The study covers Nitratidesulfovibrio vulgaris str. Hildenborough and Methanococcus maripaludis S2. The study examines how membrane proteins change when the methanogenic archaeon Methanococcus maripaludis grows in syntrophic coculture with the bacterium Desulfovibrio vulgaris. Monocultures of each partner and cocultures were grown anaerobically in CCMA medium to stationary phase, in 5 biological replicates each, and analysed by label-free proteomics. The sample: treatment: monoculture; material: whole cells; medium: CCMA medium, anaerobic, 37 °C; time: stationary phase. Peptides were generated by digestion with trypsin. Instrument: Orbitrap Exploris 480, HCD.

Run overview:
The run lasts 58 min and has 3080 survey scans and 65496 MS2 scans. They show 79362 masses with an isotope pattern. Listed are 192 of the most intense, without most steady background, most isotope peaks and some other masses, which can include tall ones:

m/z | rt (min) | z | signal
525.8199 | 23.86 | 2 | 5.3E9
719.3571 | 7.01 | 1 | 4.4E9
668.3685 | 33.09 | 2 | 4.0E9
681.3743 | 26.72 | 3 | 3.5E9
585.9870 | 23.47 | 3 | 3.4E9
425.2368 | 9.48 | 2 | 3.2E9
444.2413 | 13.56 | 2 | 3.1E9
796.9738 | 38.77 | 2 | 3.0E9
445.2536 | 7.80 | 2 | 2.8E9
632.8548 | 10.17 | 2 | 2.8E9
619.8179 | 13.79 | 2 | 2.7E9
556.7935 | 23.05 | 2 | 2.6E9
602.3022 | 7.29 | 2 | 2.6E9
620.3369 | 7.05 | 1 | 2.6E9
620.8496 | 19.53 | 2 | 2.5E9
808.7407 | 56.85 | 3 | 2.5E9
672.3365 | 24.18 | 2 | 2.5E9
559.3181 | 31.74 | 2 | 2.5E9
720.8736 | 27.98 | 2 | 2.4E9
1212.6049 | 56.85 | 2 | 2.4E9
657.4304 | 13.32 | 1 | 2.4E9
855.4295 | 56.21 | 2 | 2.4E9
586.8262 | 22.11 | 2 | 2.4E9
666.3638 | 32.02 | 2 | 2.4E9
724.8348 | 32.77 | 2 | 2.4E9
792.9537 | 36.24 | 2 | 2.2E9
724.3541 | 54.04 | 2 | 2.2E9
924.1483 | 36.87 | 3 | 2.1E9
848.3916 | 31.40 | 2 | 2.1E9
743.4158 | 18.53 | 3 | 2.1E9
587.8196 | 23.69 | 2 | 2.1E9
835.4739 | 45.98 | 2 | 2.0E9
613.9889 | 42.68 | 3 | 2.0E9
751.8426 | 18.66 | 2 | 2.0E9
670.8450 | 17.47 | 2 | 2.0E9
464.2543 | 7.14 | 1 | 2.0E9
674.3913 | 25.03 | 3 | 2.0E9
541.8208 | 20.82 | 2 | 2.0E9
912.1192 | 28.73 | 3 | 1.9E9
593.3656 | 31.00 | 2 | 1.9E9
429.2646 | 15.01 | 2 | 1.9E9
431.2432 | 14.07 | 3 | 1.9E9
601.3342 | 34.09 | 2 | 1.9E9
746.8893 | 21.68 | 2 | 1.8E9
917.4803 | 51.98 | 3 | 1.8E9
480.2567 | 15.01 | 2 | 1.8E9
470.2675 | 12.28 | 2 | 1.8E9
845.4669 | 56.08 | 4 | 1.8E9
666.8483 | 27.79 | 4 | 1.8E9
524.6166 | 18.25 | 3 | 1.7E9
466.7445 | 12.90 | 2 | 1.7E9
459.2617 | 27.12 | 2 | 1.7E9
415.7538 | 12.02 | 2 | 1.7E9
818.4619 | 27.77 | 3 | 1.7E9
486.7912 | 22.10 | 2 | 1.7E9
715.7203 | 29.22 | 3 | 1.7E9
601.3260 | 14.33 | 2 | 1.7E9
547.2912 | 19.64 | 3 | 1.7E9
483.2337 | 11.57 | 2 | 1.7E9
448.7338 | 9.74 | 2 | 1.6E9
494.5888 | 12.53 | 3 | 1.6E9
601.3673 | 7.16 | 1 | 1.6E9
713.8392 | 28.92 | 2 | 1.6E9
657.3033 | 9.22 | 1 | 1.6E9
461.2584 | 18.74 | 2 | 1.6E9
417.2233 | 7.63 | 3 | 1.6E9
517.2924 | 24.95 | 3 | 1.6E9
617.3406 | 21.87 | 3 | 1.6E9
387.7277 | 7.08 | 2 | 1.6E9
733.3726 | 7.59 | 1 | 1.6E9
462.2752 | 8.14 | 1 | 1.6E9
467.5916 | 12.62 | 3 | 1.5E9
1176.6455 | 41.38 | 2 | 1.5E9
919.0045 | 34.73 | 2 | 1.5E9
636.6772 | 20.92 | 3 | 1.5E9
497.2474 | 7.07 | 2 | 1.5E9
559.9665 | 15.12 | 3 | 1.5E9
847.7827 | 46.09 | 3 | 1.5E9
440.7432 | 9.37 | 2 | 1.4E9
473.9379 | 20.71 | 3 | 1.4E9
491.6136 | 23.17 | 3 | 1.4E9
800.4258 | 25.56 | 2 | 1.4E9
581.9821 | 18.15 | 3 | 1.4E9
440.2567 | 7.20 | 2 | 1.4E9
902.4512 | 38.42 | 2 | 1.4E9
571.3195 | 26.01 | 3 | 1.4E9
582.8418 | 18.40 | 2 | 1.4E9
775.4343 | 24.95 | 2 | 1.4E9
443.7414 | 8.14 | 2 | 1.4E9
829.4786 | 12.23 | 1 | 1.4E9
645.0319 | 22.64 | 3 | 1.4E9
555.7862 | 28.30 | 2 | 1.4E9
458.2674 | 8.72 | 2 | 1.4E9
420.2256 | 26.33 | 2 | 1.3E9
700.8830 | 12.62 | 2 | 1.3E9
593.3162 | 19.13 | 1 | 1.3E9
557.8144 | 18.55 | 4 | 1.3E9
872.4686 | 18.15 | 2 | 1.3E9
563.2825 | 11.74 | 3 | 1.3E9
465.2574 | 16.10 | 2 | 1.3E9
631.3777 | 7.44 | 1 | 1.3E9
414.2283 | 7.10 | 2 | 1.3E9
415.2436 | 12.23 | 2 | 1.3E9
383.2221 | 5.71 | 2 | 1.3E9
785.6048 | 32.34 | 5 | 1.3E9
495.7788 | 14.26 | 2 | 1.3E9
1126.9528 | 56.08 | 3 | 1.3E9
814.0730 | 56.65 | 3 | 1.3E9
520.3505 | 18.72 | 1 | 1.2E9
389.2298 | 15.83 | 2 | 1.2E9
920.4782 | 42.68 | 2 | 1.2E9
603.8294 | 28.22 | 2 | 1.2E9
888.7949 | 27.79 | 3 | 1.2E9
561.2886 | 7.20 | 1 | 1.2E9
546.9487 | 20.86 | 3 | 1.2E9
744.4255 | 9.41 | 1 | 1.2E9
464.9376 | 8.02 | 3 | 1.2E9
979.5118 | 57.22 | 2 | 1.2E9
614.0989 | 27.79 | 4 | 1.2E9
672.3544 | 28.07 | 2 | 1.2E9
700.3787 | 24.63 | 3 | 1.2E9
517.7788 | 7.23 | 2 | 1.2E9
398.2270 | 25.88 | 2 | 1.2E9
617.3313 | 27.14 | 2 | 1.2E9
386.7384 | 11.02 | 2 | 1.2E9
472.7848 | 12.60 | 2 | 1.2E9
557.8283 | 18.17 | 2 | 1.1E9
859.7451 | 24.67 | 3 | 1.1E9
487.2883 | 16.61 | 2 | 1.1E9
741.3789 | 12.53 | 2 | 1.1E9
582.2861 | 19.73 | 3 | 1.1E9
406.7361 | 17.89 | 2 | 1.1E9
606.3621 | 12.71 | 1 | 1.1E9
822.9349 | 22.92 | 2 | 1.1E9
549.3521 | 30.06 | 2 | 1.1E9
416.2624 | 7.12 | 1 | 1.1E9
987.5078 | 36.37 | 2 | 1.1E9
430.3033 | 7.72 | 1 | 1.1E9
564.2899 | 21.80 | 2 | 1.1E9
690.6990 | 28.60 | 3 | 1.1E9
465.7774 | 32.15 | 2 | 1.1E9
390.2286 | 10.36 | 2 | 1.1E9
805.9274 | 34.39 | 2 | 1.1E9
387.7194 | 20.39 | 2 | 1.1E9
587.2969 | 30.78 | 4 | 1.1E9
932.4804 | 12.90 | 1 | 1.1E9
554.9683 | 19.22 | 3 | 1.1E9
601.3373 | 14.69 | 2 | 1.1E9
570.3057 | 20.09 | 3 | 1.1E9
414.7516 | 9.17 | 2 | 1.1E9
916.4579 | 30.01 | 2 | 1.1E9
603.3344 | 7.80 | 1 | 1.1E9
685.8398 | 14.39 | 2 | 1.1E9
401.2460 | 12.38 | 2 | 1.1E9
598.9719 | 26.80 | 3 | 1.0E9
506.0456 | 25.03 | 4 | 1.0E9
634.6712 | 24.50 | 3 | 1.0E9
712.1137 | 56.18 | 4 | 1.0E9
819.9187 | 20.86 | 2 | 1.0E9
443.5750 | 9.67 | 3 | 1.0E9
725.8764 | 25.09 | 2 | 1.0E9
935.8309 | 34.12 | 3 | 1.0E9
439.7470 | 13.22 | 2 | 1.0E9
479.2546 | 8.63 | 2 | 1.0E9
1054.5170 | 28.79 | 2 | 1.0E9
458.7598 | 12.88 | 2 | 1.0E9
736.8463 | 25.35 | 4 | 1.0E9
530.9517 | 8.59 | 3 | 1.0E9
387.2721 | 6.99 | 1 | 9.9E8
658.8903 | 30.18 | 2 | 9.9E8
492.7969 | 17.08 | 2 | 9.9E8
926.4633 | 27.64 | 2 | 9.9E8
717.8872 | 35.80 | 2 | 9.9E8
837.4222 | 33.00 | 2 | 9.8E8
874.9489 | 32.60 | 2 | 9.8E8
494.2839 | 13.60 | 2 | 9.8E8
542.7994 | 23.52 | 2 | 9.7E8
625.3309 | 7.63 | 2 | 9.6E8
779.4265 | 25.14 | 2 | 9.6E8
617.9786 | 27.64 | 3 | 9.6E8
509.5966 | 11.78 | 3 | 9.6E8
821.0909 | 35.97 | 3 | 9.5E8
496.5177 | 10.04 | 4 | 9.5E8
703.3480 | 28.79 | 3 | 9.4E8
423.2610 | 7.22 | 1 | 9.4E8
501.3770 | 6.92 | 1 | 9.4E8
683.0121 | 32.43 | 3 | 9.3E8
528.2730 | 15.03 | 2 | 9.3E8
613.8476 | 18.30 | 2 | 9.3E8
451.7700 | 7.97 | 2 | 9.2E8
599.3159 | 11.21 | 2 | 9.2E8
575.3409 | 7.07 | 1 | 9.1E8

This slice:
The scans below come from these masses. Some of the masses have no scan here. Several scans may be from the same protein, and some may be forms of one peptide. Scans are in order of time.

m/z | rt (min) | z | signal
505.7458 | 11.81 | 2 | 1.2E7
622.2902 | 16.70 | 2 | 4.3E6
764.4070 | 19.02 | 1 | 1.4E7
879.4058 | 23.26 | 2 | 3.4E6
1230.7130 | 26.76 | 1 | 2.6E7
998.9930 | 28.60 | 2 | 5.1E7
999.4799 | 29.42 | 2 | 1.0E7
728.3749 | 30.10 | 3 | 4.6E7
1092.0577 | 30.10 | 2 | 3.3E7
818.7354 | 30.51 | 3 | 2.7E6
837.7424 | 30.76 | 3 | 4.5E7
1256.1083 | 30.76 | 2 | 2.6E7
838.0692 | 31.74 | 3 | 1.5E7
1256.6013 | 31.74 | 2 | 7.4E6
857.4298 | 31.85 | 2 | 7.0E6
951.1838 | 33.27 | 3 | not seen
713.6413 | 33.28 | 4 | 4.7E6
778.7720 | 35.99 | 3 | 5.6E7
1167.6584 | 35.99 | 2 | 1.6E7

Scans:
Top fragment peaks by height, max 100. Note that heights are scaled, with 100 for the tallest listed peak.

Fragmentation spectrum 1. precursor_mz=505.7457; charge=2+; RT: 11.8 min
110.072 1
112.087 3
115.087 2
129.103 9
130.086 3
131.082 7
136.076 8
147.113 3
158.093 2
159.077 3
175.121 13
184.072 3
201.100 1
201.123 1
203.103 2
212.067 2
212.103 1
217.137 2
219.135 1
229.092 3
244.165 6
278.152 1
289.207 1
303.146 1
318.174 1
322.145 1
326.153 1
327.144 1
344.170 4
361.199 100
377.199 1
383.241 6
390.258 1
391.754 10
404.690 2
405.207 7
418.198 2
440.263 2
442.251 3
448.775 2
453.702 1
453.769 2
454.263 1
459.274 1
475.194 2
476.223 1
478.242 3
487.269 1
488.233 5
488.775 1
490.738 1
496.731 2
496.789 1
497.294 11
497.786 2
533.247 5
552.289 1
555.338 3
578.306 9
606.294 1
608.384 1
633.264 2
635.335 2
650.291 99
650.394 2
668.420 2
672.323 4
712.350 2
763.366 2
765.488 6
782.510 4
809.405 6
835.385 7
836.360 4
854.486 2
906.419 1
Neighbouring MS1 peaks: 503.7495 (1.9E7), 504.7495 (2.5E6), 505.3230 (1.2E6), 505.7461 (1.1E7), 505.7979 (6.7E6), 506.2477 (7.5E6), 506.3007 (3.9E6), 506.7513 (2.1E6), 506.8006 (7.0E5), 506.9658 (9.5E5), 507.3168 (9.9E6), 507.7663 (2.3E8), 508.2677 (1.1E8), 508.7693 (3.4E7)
Proposed sequence: SAYRGDWR [confident]
Peak assignments:
y1+ 175.121
y2+ 361.199
y3+ 476.223
y4+ 533.247
b2+ 159.077
b3+ 322.145
b4+ 478.242
b6+ 650.291
b7+ 836.360
y1-NH3+ 158.093
y2-NH3+ 344.170
y5-NH3+ 672.323
y6-NH3+ 835.385
y6-NH3++ 418.198
y7-NH3+ 906.419
b6-NH3+ 633.264
a2+ 131.082
p-H2O++ 496.731
imm. R-NH3 112.087
imm. Y 136.076

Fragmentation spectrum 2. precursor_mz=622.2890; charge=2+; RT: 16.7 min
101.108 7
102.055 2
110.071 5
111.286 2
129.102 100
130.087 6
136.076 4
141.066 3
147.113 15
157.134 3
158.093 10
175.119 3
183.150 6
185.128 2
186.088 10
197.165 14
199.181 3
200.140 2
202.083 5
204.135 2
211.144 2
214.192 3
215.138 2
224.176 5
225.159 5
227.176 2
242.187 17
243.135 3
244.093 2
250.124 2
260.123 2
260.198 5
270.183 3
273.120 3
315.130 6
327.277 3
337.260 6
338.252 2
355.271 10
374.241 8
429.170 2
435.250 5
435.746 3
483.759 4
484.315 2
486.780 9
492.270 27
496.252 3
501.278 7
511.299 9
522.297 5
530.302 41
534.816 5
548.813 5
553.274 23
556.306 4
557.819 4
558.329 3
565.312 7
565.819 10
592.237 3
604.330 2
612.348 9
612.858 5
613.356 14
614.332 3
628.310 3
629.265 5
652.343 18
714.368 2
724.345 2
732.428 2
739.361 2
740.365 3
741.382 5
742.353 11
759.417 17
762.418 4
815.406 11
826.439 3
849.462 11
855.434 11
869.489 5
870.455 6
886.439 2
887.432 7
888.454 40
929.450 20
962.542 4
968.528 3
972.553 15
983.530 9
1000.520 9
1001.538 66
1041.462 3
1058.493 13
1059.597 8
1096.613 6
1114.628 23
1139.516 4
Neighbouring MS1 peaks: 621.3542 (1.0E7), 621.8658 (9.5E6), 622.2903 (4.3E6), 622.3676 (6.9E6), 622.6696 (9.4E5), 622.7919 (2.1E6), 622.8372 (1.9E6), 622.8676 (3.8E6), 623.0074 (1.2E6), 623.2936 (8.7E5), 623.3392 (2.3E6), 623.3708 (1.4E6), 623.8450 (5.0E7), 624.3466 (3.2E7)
Proposed sequence: NAENYVGSAYR [fairly confident]
Peak assignments:
y1+ 175.119
y4+ 496.252
y5+ 553.274
y6+ 652.343
y7+ 815.406
y8+ 929.450
y9+ 1058.493
b2+ 186.088
b3+ 315.130
b4+ 429.170
b5+ 592.237
y9-NH3+ 1041.462
a2+ 158.093
imm. E 102.055
imm. Y 136.076

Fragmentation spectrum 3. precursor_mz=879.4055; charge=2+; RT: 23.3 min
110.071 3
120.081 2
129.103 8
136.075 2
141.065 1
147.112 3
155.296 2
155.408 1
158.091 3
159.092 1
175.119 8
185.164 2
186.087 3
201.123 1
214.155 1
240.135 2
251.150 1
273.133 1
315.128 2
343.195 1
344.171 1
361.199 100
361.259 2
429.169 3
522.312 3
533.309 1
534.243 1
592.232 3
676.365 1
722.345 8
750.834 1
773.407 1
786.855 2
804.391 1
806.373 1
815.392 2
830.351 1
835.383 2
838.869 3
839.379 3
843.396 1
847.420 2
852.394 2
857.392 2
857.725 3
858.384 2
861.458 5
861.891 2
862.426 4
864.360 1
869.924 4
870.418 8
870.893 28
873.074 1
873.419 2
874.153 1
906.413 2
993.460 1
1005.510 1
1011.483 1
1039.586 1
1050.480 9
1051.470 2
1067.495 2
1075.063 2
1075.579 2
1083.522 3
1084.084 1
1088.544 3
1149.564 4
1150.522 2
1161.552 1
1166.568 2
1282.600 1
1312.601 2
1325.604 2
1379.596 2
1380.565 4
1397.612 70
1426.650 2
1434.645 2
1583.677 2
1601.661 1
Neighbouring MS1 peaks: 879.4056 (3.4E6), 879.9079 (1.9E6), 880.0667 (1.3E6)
Against scan 2, the neutral mass is about 514.23 Da heavier. Shared peaks include that scan's b2+, b3+, b4+, b5+ and y1+. Shifted by that mass: scan 2's y5+ to 1067.495 (y9+ here), y6+ to 1166.568 (y10+ here).
Proposed sequence: NAENYVGSAYRGDWR [confident]
Peak assignments:
y1+ 175.119
y2+ 361.199
y6+ 852.394
y9+ 1067.495
y10+ 1166.568
y12++ 722.345
y13++ 786.855
b2+ 186.087
b3+ 315.128
b4+ 429.169
b5+ 592.232
b9+ 906.413
b12+ 1282.600
b13+ 1397.612
b14+ 1583.677
y2-NH3+ 344.171
y6-NH3+ 835.383
y8-NH3+ 993.460
y9-NH3+ 1050.480
y10-NH3+ 1149.564
y11-NH3+ 1312.601
y12-NH3+ 1426.650
b13-H2O+ 1379.596
b13-NH3+ 1380.565
a2+ 158.091
p-NH3++ 870.893
imm. Y 136.075
imm. W 159.092

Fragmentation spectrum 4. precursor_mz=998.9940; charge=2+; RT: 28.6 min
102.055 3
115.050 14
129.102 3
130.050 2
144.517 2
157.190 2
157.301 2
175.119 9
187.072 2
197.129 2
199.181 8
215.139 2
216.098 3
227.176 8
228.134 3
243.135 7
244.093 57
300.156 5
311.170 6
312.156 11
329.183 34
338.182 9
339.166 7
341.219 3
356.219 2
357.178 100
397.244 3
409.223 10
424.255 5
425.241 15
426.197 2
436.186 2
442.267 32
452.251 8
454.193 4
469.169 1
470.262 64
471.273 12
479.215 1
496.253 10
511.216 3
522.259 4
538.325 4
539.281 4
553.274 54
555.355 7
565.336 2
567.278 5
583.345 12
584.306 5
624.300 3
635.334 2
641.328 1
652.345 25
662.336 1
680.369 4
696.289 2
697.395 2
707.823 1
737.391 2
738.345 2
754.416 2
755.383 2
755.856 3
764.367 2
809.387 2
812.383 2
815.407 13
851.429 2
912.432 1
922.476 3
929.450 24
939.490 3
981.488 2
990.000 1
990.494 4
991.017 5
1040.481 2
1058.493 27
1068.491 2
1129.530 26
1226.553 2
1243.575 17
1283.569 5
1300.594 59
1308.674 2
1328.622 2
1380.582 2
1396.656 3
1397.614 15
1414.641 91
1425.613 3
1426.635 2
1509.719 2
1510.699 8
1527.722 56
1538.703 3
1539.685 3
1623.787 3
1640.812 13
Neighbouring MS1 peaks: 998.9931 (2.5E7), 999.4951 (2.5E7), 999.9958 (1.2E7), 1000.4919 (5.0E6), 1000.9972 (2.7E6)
Relative to scan 2, the neutral mass is about 753.41 Da heavier. The peaks in common include scan 2's y1+, y4+, y5+, y6+, y7+, y8+ and y9+. Moved by the same mass: that scan's b2+ to 939.490 (b10+ here).
Proposed sequence: GGEIIINGNAENYVGSAYR [confident]
Peak assignments:
y1+ 175.119
y2+ 338.182
y3+ 409.223
y4+ 496.253
y5+ 553.274
y6+ 652.345
y7+ 815.407
y8+ 929.450
y9+ 1058.493
y10+ 1129.530
y11+ 1243.575
y12+ 1300.594
y13+ 1414.641
y13++ 707.823
y14+ 1527.722
y14++ 764.367
y15+ 1640.812
b2+ 115.050
b3+ 244.093
b4+ 357.178
b5+ 470.262
b6+ 583.345
b7+ 697.395
b8+ 754.416
b10+ 939.490
y8-NH3+ 912.432
y9-H2O+ 1040.481
y11-NH3+ 1226.553
y12-NH3+ 1283.569
y13-NH3+ 1397.614
y14-H2O+ 1509.719
y14-NH3+ 1510.699
y14-NH3++ 755.856
y15-NH3+ 1623.787
b4-H2O+ 339.166
b5-H2O+ 452.251
b6-H2O+ 565.336
b7-NH3+ 680.369
b8-NH3+ 737.391
b9-NH3+ 851.429
b13-NH3+ 1328.622
a3+ 216.098
a4+ 329.183
a5+ 442.267
a6+ 555.355
int GE 187.072
int II-CO 199.181
int EI-CO 215.139
int II 227.176
int IN 228.134
int EI 243.135
int GEI 300.156
int IIN 341.219
int EII 356.219
imm. E 102.055

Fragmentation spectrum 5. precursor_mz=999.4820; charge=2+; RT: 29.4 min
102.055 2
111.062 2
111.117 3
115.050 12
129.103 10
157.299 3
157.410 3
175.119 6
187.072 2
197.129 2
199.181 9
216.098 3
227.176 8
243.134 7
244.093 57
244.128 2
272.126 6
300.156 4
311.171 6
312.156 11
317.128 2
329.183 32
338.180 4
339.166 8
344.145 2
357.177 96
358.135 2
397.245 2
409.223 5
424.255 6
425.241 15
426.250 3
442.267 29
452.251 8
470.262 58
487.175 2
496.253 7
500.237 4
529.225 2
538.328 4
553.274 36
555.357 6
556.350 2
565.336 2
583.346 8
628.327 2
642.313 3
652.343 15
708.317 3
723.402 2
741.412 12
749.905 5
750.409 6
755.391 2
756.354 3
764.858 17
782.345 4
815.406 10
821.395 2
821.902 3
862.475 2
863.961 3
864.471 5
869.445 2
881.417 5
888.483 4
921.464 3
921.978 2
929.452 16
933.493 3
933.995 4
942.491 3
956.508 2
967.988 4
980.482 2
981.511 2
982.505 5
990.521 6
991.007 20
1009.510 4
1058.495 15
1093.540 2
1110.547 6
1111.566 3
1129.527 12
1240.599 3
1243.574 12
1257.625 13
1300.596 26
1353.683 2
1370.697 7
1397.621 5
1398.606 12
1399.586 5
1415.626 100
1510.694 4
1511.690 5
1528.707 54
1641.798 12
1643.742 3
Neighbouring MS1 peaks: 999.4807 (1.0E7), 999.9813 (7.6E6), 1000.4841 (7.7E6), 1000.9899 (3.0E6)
Relative to scan 4, this peptide measures about 0.98 Da heavier. Recurring here: that scan's y5+, y6+, y7+, y8+, y9+, y10+, y11+ and y12+. Moved by the same mass, divided by the ion's charge: that scan's b8+ to 755.391, y13+ to 1415.626, y13++ to 708.317, y14+ to 1528.707, y14++ to 764.858.
Proposed sequence: GGEIIIN(deam)GNAENYVGSAYR [confident]
Peak assignments:
y1+ 175.119
y2+ 338.180
y3+ 409.223
y4+ 496.253
y5+ 553.274
y6+ 652.343
y7+ 815.406
y8+ 929.452
y9+ 1058.495
y10+ 1129.527
y11+ 1243.574
y12+ 1300.596
y13+ 1415.626
y13++ 708.317
y14+ 1528.707
y14++ 764.858
y15+ 1641.798
y15++ 821.395
b2+ 115.050
b3+ 244.093
b4+ 357.177
b5+ 470.262
b6+ 583.346
b8+ 755.391
b9+ 869.445
y13-H2O+ 1397.621
y13-NH3+ 1398.606
y14-H2O+ 1510.694
y14-NH3+ 1511.690
b4-H2O+ 339.166
b5-H2O+ 452.251
b6-H2O+ 565.336
a3+ 216.098
a4+ 329.183
a5+ 442.267
int GE 187.072
int II-CO 199.181
int II 227.176
int EI 243.134
int VGS 244.128
int GEI 300.156
int N(deam)GNA 358.135
imm. E 102.055
y15++ isotope 821.902

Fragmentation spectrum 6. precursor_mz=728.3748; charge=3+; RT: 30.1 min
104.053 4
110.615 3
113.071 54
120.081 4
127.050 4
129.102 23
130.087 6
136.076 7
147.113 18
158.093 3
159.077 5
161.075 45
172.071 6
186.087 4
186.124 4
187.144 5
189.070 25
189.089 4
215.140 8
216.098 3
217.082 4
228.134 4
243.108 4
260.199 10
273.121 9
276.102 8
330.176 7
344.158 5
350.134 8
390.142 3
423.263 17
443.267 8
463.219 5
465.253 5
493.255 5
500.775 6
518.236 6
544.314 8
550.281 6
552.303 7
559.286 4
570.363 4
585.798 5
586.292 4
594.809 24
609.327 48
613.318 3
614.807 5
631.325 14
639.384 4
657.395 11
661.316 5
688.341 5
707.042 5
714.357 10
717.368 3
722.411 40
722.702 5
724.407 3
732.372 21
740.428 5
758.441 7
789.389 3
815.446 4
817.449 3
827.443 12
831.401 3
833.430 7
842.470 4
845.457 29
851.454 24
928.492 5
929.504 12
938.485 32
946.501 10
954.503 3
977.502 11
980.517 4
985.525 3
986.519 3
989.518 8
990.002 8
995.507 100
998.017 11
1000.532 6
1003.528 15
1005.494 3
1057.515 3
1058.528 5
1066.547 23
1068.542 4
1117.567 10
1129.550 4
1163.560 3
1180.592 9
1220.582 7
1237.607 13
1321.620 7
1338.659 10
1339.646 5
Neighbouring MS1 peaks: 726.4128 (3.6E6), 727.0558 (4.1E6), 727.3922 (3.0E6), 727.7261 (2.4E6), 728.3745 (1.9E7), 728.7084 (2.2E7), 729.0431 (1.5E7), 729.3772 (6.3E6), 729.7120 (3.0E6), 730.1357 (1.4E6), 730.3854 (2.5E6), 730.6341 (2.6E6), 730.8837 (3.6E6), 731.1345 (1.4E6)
Proposed sequence: GMSGGKITITGNAGSELGEYLK [confident]
Peak assignments:
y1+ 147.113
y2+ 260.199
y3+ 423.263
y4+ 552.303
y5+ 609.327
y6+ 722.411
y7+ 851.454
y8+ 938.485
y9+ 995.507
y10+ 1066.547
y11+ 1180.592
y12+ 1237.607
y13+ 1338.659
y16++ 833.430
y19++ 954.503
y20++ 998.017
b2+ 189.070
b3+ 276.102
b5+ 390.142
b6+ 518.236
b7+ 631.325
b8+ 732.372
b9+ 845.457
b10+ 946.501
b11+ 1003.528
b12+ 1117.567
b12++ 559.286
b13++ 594.809
y1-H2O+ 129.102
y1-NH3+ 130.087
y9-H2O+ 977.502
y11-NH3+ 1163.560
y12-NH3+ 1220.582
y13-NH3+ 1321.620
y13-NH3++ 661.316
y14-H2O++ 717.368
y20-NH3++ 989.518
b7-H2O+ 613.318
b8-H2O+ 714.357
b9-H2O+ 827.443
b10-H2O+ 928.492
b11-H2O+ 985.525
b11-H2O++ 493.255
b12-H2O++ 550.281
b13-H2O++ 585.798
b13-NH3++ 586.292
b14-NH3++ 614.807
a2+ 161.075
p-NH3+++ 722.702
int NA-CO 158.093
int TG 159.077
int GN 172.071
int NA 186.087
int GK 186.124
int IT-CO 187.144
int SE-CO 189.089
int IT 215.140
int AGS 216.098
int SE 217.082
int GNA 243.108
int TGN 273.121
int SGGK 330.176
int TGNA 344.158
int GEY 350.134
int LGEY 463.219
imm. M 104.053
imm. Y 136.076
b11-H2O+ isotope 986.519

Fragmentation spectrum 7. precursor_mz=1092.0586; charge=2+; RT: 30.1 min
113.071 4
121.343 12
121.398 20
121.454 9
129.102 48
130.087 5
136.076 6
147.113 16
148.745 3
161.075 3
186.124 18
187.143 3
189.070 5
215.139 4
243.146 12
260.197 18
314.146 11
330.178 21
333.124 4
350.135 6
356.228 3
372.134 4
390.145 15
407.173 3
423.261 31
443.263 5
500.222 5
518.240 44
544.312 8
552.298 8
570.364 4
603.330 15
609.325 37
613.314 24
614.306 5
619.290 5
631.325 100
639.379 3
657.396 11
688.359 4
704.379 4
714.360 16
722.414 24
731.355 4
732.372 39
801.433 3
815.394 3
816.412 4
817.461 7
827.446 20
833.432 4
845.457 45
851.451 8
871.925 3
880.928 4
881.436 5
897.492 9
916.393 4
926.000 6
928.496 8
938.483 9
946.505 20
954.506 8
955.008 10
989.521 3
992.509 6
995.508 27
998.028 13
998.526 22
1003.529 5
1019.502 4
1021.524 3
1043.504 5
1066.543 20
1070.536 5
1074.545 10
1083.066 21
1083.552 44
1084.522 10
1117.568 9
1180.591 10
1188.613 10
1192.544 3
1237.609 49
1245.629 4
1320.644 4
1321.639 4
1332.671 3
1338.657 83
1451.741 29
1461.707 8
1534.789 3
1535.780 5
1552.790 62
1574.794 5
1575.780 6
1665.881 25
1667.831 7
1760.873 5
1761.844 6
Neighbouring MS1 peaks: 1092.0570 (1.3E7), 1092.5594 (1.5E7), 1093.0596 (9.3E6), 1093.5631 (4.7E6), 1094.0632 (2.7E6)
The same neutral mass as scan 6, in a different charge state and at about the same time. Recurring here: scan 6's y9+, y10+, y11+, y12+, y13+, y16++, y19++ and y20++.
Proposed sequence: GMSGGKITITGNAGSELGEYLK [confident]
Peak assignments:
y1+ 147.113
y2+ 260.197
y3+ 423.261
y4+ 552.298
y5+ 609.325
y6+ 722.414
y7+ 851.451
y8+ 938.483
y9+ 995.508
y10+ 1066.543
y11+ 1180.591
y12+ 1237.609
y13+ 1338.657
y14+ 1451.741
y15+ 1552.790
y16+ 1665.881
y16++ 833.432
y17++ 897.492
y18++ 926.000
y19++ 954.506
y20++ 998.028
b2+ 189.070
b4+ 333.124
b5+ 390.145
b6+ 518.240
b7+ 631.325
b8+ 732.372
b9+ 845.457
b10+ 946.505
b11+ 1003.529
b12+ 1117.568
b13+ 1188.613
b14+ 1245.629
b15+ 1332.671
b16+ 1461.707
b16++ 731.355
b17+ 1574.794
b18++ 816.412
b19++ 880.928
y1-H2O+ 129.102
y1-NH3+ 130.087
y13-H2O+ 1320.644
y13-NH3+ 1321.639
y15-H2O+ 1534.789
y20-NH3++ 989.521
b5-H2O+ 372.134
b7-H2O+ 613.314
b7-NH3+ 614.306
b8-H2O+ 714.360
b9-H2O+ 827.446
b10-H2O+ 928.496
b19-H2O++ 871.925
a2+ 161.075
a7+ 603.330
a8+ 704.379
a9+ 817.461
p-NH3++ 1083.552
int GK 186.124
int IT-CO 187.143
int IT 215.139
int GGK 243.146
int SGGK 330.178
int GEY 350.135
int GGKI 356.228
imm. Y 136.076
b19++ isotope 881.436
y19++ isotope 955.008
y20++ isotope 998.526
y15-H2O+ isotope 1535.780

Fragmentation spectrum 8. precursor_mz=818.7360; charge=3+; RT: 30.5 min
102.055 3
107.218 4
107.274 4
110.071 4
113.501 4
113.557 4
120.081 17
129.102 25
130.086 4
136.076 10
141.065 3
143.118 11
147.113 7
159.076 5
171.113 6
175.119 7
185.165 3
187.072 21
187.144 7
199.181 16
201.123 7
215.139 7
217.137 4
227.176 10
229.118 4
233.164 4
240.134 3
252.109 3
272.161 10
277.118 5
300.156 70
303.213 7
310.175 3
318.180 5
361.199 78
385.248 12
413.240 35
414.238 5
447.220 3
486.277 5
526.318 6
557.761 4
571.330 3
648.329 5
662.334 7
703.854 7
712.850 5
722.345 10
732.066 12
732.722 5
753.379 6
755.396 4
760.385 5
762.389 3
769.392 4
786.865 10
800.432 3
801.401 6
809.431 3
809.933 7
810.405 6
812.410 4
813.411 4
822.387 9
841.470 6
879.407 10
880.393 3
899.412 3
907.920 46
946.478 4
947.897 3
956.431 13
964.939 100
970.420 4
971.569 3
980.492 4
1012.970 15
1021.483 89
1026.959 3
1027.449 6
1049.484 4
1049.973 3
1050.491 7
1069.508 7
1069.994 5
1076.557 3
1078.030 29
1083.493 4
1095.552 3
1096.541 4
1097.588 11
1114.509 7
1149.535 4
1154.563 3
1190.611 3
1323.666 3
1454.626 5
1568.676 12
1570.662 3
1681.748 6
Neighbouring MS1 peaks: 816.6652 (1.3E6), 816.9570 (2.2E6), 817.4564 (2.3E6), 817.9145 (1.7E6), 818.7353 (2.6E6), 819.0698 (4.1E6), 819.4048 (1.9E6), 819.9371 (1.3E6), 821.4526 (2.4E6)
Relative to scan 3, the neutral mass is about 696.39 Da heavier. Shared peaks include that scan's y1+, y2+, y12++ and y13++.
Proposed sequence: GEIIINGNAENYVGSAYRGDWR [confident]
Peak assignments:
y1+ 175.119
y2+ 361.199
y12++ 722.345
y13++ 786.865
y14++ 822.387
y15++ 879.407
y16++ 907.920
y17++ 964.939
y18++ 1021.483
y19++ 1078.030
b2+ 187.072
b3+ 300.156
b4+ 413.240
y9-H2O+ 1049.484
y10-NH3+ 1149.535
y16-NH3++ 899.412
y17-NH3++ 956.431
y18-NH3++ 1012.970
y19-NH3++ 1069.508
a2+ 159.076
a3+ 272.161
a4+ 385.248
int II-CO 199.181
int II 227.176
imm. E 102.055
imm. Y 136.076

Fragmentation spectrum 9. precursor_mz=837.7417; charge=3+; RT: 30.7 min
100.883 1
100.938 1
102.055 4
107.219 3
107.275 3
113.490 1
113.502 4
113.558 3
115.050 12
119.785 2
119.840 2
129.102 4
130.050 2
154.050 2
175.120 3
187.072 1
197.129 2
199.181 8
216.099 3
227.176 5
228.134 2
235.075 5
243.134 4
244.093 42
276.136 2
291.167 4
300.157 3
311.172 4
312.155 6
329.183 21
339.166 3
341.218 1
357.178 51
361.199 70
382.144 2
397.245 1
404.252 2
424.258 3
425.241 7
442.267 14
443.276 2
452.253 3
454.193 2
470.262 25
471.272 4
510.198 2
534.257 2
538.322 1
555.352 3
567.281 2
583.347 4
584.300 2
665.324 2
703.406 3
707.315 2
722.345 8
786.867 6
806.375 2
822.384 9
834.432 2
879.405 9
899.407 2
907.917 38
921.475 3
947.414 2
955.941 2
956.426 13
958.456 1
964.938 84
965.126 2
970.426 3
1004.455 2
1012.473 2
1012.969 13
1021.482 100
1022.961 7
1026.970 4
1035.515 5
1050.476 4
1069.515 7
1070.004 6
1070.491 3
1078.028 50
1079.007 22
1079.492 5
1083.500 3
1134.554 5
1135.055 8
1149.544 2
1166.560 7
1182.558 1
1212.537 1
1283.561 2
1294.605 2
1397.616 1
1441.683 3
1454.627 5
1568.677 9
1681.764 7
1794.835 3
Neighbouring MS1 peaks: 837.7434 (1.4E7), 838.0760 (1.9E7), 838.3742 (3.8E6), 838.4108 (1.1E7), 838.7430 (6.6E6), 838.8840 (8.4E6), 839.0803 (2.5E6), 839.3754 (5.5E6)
Relative to scan 8, this peptide measures about 57.02 Da heavier. Shared peaks include that scan's y12++, y13++, y14++, y15++, y16++, y17++, y18++ and y19++. Moved by the same mass: scan 8's b2+ to 244.093 (b3+ here), b3+ to 357.178 (b4+ here), b4+ to 470.262 (b5+ here).
Proposed sequence: GGEIIINGNAENYVGSAYRGDWR [confident]
Peak assignments:
y1+ 175.120
y2+ 361.199
y9++ 534.257
y11++ 665.324
y12++ 722.345
y13++ 786.867
y14++ 822.384
y15++ 879.405
y16++ 907.917
y17++ 964.938
y18++ 1021.482
y19++ 1078.028
y20++ 1134.554
b2+ 115.050
b3+ 244.093
b4+ 357.178
b5+ 470.262
b6+ 583.347
y9-NH3+ 1050.476
y10-NH3+ 1149.544
y16-NH3++ 899.407
y17-H2O++ 955.941
y17-NH3++ 956.426
y18-H2O++ 1012.473
y18-NH3++ 1012.969
y19-NH3++ 1069.515
b4-H2O+ 339.166
b5-H2O+ 452.253
b10-H2O+ 921.475
a3+ 216.099
a4+ 329.183
a5+ 442.267
a6+ 555.352
int GE 187.072
int II-CO 199.181
int II 227.176
int IN 228.134
int EI 243.134
int GEI 300.157
int IIN 341.218
imm. E 102.055
y20++ isotope 1135.055
Probably co-isolated: SM(ox)FQMNSMGLEISGK/2 at m/z 838.38, with b2+ 235.075, y3+ 291.167, b3+ 382.144, y4+ 404.252, y10+ 1035.515, y11+ 1166.560, y13+ 1441.683

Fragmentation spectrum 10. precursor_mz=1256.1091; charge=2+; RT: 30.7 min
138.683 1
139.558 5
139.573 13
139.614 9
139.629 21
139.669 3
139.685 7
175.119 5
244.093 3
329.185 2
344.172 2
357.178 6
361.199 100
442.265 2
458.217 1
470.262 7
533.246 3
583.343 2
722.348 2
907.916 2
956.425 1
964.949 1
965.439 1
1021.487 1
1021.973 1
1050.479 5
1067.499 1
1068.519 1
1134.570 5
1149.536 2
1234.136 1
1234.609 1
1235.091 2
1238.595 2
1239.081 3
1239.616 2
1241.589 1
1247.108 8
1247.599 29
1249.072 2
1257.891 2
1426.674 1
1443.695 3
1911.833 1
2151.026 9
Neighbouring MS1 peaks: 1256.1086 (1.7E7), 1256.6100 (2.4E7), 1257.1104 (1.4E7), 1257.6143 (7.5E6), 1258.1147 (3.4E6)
The same neutral mass as scan 9, in a different charge state and at about the same time. The peaks in common include that scan's b6+, y1+, y2+, y12++, y16++, y17++, y18++ and y20++.
Proposed sequence: GGEIIINGNAENYVGSAYRGDWR [fairly confident]
Peak assignments:
y1+ 175.119
y2+ 361.199
y4+ 533.246
y9+ 1067.499
y12+ 1443.695
y12++ 722.348
y16++ 907.916
y17++ 964.949
y18++ 1021.487
y20++ 1134.570
b3+ 244.093
b4+ 357.178
b5+ 470.262
b6+ 583.343
b11+ 1068.519
b21+ 2151.026
y2-NH3+ 344.172
y3-H2O+ 458.217
y9-NH3+ 1050.479
y10-NH3+ 1149.536
y17-NH3+ 1911.833
y17-NH3++ 956.425
b14-H2O+ 1426.674
a4+ 329.185
a5+ 442.265
p-H2O++ 1247.108
p-NH3++ 1247.599

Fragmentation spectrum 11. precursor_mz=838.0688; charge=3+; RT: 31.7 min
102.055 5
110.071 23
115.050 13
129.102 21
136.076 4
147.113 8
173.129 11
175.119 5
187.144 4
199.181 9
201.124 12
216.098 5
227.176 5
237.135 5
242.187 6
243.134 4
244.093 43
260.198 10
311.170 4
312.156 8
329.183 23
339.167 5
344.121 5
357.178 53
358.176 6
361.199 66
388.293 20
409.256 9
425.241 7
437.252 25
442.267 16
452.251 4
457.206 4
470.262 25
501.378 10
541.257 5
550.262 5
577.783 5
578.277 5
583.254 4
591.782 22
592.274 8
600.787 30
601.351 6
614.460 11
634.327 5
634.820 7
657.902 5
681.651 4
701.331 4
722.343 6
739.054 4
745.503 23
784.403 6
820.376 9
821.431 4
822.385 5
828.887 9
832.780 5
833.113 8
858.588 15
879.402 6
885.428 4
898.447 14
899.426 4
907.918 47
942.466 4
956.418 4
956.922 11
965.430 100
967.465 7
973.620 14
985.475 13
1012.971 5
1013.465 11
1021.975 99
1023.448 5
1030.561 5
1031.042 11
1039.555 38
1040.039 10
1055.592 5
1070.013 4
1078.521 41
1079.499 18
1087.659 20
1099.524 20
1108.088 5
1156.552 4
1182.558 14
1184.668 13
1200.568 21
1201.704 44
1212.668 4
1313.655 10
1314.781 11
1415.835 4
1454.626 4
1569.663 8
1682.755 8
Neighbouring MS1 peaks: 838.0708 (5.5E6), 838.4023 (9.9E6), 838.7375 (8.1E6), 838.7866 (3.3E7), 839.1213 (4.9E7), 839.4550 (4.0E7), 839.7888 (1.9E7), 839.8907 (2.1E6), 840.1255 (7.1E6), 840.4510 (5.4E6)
Compared with scan 10, this peptide measures about 0.98 Da heavier. Recurring here: that scan's b3+, b4+, b5+, y1+, y2+, y12++ and y16++. Shifted by that mass, divided by the ion's charge: that scan's y17++ to 965.430, y18++ to 1021.975.
Proposed sequence: GGEIIIN(deam)GNAENYVGSAYRGDWR [confident]
Peak assignments:
y1+ 175.119
y2+ 361.199
y12++ 722.343
y14++ 822.385
y15++ 879.402
y16++ 907.918
y17++ 965.430
y18++ 1021.975
y19++ 1078.521
b2+ 115.050
b3+ 244.093
b4+ 357.178
b5+ 470.262
y17-H2O++ 956.418
y17-NH3++ 956.922
y18-H2O++ 1012.971
y18-NH3++ 1013.465
b4-H2O+ 339.167
b5-H2O+ 452.251
a3+ 216.098
a4+ 329.183
a5+ 442.267
int II-CO 199.181
int II 227.176
int EI 243.134
imm. E 102.055
imm. Y 136.076

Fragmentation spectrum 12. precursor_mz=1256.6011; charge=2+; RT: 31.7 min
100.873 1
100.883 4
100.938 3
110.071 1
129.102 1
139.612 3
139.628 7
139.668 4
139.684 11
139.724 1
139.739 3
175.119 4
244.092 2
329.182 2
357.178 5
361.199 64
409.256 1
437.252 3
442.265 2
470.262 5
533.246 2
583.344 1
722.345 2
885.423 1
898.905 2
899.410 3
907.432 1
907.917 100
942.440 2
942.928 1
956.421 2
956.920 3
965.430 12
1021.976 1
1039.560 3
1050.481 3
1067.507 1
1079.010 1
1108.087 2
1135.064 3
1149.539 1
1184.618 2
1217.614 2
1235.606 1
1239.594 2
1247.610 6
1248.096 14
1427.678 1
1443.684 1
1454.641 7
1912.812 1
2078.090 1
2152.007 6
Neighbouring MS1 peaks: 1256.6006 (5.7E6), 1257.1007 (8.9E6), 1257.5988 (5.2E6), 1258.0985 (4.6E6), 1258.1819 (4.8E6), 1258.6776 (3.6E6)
Same neutral mass as scan 11, in a different charge state and at about the same time. Recurring here: that scan's b4+, b5+, y1+, y2+, y12++, y16++, y17++ and y18++.
Proposed sequence: GGEIIIN(deam)GNAENYVGSAYRGDWR [fairly confident]
Peak assignments:
y1+ 175.119
y2+ 361.199
y4+ 533.246
y9+ 1067.507
y12+ 1443.684
y12++ 722.345
y16++ 907.917
y17++ 965.430
y18++ 1021.976
y20++ 1135.064
b3+ 244.092
b4+ 357.178
b5+ 470.262
b6+ 583.344
b21+ 2152.007
y9-NH3+ 1050.481
y10-NH3+ 1149.539
y16-H2O++ 898.905
y16-NH3++ 899.410
y17-NH3+ 1912.812
y17-H2O++ 956.421
y17-NH3++ 956.920
b14-H2O+ 1427.678
a4+ 329.182
a5+ 442.265
p-H2O++ 1247.610
p-NH3++ 1248.096

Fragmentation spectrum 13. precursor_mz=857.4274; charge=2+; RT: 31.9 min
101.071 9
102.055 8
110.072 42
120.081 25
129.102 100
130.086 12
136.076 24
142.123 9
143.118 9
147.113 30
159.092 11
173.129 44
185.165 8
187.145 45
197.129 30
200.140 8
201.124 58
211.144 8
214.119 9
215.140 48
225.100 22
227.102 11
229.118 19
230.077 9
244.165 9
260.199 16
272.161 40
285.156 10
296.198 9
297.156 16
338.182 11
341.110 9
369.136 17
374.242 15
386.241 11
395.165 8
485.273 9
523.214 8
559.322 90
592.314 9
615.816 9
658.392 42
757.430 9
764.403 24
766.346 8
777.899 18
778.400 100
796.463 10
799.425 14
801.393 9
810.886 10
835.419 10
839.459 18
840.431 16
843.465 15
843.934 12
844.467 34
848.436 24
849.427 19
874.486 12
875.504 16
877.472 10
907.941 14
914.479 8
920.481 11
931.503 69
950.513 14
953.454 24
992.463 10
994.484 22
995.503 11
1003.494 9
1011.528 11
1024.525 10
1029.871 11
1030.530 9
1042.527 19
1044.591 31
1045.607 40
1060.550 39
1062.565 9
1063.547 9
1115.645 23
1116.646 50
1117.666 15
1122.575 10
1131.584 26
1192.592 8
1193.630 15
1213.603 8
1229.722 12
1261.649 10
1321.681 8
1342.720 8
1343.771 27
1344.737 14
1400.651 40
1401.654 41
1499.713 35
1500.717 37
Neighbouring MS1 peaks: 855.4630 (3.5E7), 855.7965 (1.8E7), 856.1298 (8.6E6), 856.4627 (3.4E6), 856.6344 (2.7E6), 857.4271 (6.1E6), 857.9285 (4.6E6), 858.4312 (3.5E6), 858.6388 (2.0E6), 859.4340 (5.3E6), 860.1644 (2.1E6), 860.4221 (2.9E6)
Proposed sequence: ITVN(-nh3)GDAESWVGQNLK [leaning]
Peak assignments:
y1+ 147.113
y2+ 260.199
y3+ 374.242
y5+ 559.322
y6+ 658.392
y7+ 844.467
y8+ 931.503
y9+ 1060.550
y10+ 1131.584
y13+ 1400.651
y14+ 1499.713
b2+ 215.140
y1-H2O+ 129.102
y1-NH3+ 130.086
y4-NH3+ 485.273
y8-NH3+ 914.479
y9-H2O+ 1042.527
b2-H2O+ 197.129
b3-H2O+ 296.198
a2+ 187.145
int VGQ 285.156
int N(-nh3)GDA 341.110
imm. Q 101.071
imm. E 102.055
imm. W 159.092
y13+ isotope 1401.654
y14+ isotope 1500.717

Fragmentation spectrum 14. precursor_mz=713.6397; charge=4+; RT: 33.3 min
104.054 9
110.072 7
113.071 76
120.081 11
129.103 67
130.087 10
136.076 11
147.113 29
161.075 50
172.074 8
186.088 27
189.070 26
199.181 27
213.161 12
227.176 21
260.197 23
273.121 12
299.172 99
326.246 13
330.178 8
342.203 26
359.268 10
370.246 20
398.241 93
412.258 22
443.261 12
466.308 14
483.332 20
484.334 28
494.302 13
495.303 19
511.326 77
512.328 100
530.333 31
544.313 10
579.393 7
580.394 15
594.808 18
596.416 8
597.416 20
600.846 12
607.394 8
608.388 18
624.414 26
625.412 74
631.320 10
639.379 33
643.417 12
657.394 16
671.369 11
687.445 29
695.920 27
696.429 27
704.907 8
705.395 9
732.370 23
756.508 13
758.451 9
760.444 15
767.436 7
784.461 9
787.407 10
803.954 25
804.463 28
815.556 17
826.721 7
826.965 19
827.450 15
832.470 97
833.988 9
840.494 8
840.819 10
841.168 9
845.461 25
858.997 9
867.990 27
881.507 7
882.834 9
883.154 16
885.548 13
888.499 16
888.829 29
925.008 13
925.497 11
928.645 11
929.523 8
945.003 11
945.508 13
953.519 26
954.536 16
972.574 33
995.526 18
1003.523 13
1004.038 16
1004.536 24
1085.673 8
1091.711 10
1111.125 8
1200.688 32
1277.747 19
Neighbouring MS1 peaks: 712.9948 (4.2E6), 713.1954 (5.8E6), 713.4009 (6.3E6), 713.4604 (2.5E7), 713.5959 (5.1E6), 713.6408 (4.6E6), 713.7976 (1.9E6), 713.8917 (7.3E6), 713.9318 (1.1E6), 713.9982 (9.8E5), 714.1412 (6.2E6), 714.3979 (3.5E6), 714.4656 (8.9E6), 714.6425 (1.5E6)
Relative to scan 7, this peptide measures about 668.43 Da heavier. The peaks in common include scan 7's b2+, b7+, b8+, b9+, b11+, y1+ and y2+. Shifted by that mass: that scan's y5+ to 1277.747 (y12+ here).
Proposed sequence: GMSGGKITITGNAGSELGEYLKGGTIVIK [confident]
Peak assignments:
y1+ 147.113
y2+ 260.197
y3+ 359.268
y7+ 687.445
y12+ 1277.747
y12++ 639.379
y13++ 695.920
y14++ 760.444
y15++ 803.954
y16++ 832.470
y17++ 867.990
y18++ 925.008
y19++ 953.519
y20++ 1004.038
y22++ 1111.125
y27+++ 888.499
b2+ 189.070
b7+ 631.320
b8+ 732.370
b9+ 845.461
b11+ 1003.523
b13++ 594.808
y1-H2O+ 129.103
y1-NH3+ 130.087
y17-H2O++ 858.997
y19-NH3++ 945.003
y20-NH3++ 995.526
b9-H2O+ 827.450
a2+ 161.075
int TGN 273.121
int IVI 326.246
int SGGK 330.178
imm. M 104.054
imm. Y 136.076
y15++ isotope 804.463
y27+++ isotope 888.829
y19-NH3++ isotope 945.508
y20++ isotope 1004.536
Probably co-isolated: LIDLSEIIPASKK/2 at m/z 713.93, with b2+ 227.176, b3+ 342.203, y5+ 530.333, y6+ 643.417, y8+ 885.548, y9+ 972.574, y11+ 1200.688

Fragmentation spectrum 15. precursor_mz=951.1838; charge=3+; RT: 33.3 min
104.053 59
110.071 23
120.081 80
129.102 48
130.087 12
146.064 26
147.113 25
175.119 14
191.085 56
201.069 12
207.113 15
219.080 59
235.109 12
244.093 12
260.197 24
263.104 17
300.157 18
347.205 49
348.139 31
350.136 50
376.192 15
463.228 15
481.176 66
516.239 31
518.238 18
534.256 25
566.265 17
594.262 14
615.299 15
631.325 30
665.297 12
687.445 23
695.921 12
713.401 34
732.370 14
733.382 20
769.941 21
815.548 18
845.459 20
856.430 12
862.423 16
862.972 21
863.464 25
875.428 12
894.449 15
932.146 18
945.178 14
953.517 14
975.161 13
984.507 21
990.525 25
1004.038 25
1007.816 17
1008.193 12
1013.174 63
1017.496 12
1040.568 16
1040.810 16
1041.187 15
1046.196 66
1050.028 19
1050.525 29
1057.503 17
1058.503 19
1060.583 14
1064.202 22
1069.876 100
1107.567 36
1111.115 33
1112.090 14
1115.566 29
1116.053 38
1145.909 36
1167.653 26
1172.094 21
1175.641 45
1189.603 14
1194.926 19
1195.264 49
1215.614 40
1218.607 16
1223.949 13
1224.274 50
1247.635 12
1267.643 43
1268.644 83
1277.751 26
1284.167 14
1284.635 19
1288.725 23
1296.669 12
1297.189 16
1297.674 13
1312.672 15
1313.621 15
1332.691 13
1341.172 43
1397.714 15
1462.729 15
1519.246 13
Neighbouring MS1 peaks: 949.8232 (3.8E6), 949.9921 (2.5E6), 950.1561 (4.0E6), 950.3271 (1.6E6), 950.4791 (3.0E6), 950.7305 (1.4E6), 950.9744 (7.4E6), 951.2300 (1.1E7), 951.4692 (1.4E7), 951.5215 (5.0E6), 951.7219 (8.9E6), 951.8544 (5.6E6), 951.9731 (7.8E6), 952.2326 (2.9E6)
Same neutral mass as scan 14, in a different charge state and at about the same time. The peaks in common include that scan's y1+, y2+, y7+, y12+, y13++, y19++, y20++ and y22++.
Proposed sequence: GMSGGKITITGNAGSELGEYLKGGTIVIK [fairly confident]
Peak assignments:
y1+ 147.113
y2+ 260.197
y7+ 687.445
y8+ 815.548
y12+ 1277.751
y13++ 695.921
y19++ 953.517
y20++ 1004.038
y21++ 1060.583
y22++ 1111.115
y23++ 1167.653
y26++ 1288.725
b6+ 518.238
b7+ 631.325
b8+ 732.370
b9+ 845.459
b27++ 1296.669
y1-H2O+ 129.102
y1-NH3+ 130.087
p-H2O+++ 945.178
imm. M 104.053
Probably co-isolated: MSFDLAVNELGGHSLMMNEGEIHLGKKESIADTAR/4 at m/z 950.97, with y1+ 175.119, b2+ 219.080, y3+ 347.205, b4+ 481.176, b5+ 594.262, b6+ 665.297, y7+ 733.382, y8+ 862.423, y9+ 990.525, y11+ 1175.641

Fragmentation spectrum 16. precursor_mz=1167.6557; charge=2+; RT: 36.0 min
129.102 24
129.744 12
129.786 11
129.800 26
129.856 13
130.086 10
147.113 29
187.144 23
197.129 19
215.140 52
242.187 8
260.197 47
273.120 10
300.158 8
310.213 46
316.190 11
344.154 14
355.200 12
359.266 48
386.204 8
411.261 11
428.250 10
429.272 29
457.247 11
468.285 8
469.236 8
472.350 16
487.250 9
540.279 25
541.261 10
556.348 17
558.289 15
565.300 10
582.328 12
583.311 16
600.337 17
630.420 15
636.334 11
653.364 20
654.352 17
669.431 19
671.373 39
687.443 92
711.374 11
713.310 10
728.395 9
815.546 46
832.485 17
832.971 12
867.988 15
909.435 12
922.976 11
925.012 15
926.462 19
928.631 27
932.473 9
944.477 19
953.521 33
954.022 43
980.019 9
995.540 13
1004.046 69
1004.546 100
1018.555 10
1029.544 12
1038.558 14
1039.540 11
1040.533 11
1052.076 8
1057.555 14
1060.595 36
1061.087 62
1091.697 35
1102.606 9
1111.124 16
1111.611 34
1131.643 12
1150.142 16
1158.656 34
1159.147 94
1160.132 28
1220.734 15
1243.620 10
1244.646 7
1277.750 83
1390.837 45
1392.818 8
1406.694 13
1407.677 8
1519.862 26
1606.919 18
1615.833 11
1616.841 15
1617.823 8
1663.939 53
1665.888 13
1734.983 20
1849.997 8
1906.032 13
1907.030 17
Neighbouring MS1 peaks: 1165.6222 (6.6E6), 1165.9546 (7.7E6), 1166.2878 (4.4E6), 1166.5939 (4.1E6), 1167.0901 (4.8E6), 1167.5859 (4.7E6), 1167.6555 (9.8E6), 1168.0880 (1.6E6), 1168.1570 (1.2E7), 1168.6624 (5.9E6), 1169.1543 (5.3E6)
Compared with scan 15, this peptide measures about 517.23 Da lighter. Shared peaks include scan 15's y2+, y7+, y8+, y12+, y19++, y20++, y21++ and y22++. Shifted by that mass: that scan's b8+ to 215.140 (b2+ here).
Proposed sequence: ITITGNAGSELGEYLKGGTIVIK [confident]
Peak assignments:
y1+ 147.113
y2+ 260.197
y3+ 359.266
y4+ 472.350
y6+ 630.420
y7+ 687.443
y8+ 815.546
y9+ 928.631
y10+ 1091.697
y11+ 1220.734
y12+ 1277.750
y13+ 1390.837
y14+ 1519.862
y15+ 1606.919
y16+ 1663.939
y17+ 1734.983
y17++ 867.988
y18++ 925.012
y19+ 1906.032
y19++ 953.521
y20++ 1004.046
y21++ 1060.595
y22++ 1111.124
b2+ 215.140
b4+ 429.272
b6+ 600.337
b7+ 671.373
b8+ 728.395
b10+ 944.477
b11+ 1057.555
b13+ 1243.620
b14+ 1406.694
y1-H2O+ 129.102
y1-NH3+ 130.086
y2-H2O+ 242.187
y7-H2O+ 669.431
y20-NH3++ 995.540
y21-NH3++ 1052.076
y22-NH3++ 1102.606
b2-H2O+ 197.129
b3-H2O+ 310.213
b4-H2O+ 411.261
b5-H2O+ 468.285
b6-H2O+ 582.328
b6-NH3+ 583.311
b7-H2O+ 653.364
b7-NH3+ 654.352
b8-NH3+ 711.374
b10-H2O+ 926.462
b11-H2O+ 1039.540
b11-NH3+ 1040.533
b19-H2O++ 922.976
b20-NH3++ 980.019
b21-NH3++ 1029.544
a2+ 187.144
p-H2O++ 1158.656
p-NH3++ 1159.147
int TGN 273.120
int ELG 300.158
int TIT 316.190
int ITGN 386.204
y19++ isotope 954.022
y20++ isotope 1004.546
y19+ isotope 1907.030

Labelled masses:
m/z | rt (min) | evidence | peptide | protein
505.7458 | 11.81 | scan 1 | SAYRGDWR | fwdC
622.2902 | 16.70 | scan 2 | NAENYVGSAYR | fwdC
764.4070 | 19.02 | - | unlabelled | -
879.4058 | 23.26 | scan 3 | NAENYVGSAYRGDWR | fwdC
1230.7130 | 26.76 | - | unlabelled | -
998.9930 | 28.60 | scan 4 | GGEIIINGNAENYVGSAYR | fwdC
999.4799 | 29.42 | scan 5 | GGEIIIN(deam)GNAENYVGSAYR | fwdC
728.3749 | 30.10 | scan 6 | GMSGGKITITGNAGSELGEYLK | fwdC
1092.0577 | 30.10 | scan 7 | GMSGGKITITGNAGSELGEYLK | fwdC
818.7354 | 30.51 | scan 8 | GEIIINGNAENYVGSAYRGDWR | fwdC
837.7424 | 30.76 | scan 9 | GGEIIINGNAENYVGSAYRGDWR | fwdC
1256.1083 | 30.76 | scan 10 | GGEIIINGNAENYVGSAYRGDWR | fwdC
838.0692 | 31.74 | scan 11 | GGEIIIN(deam)GNAENYVGSAYRGDWR | fwdC
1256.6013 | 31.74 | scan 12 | GGEIIIN(deam)GNAENYVGSAYRGDWR | fwdC
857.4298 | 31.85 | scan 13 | ITVN(-nh3)GDAESWVGQNLK (uncertain) | fwdC, if the peptide is right
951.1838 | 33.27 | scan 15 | GMSGGKITITGNAGSELGEYLKGGTIVIK | fwdC
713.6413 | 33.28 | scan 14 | GMSGGKITITGNAGSELGEYLKGGTIVIK | fwdC
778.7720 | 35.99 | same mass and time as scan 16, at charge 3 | ITITGNAGSELGEYLKGGTIVIK | fwdC
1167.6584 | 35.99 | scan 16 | ITITGNAGSELGEYLKGGTIVIK | fwdC

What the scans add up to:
- Scans 1, 2, 3, 4, 5, 6, 7, 8, 9, 10, 11, 12, 14, 15 and 16: 9 peptides of Tungsten-containing formylmethanofuran dehydrogenase 2 subunit C (fwdC, P0CW43). These scans cover residues 120-171 of its 272 residues. Scan 13 may belong here too.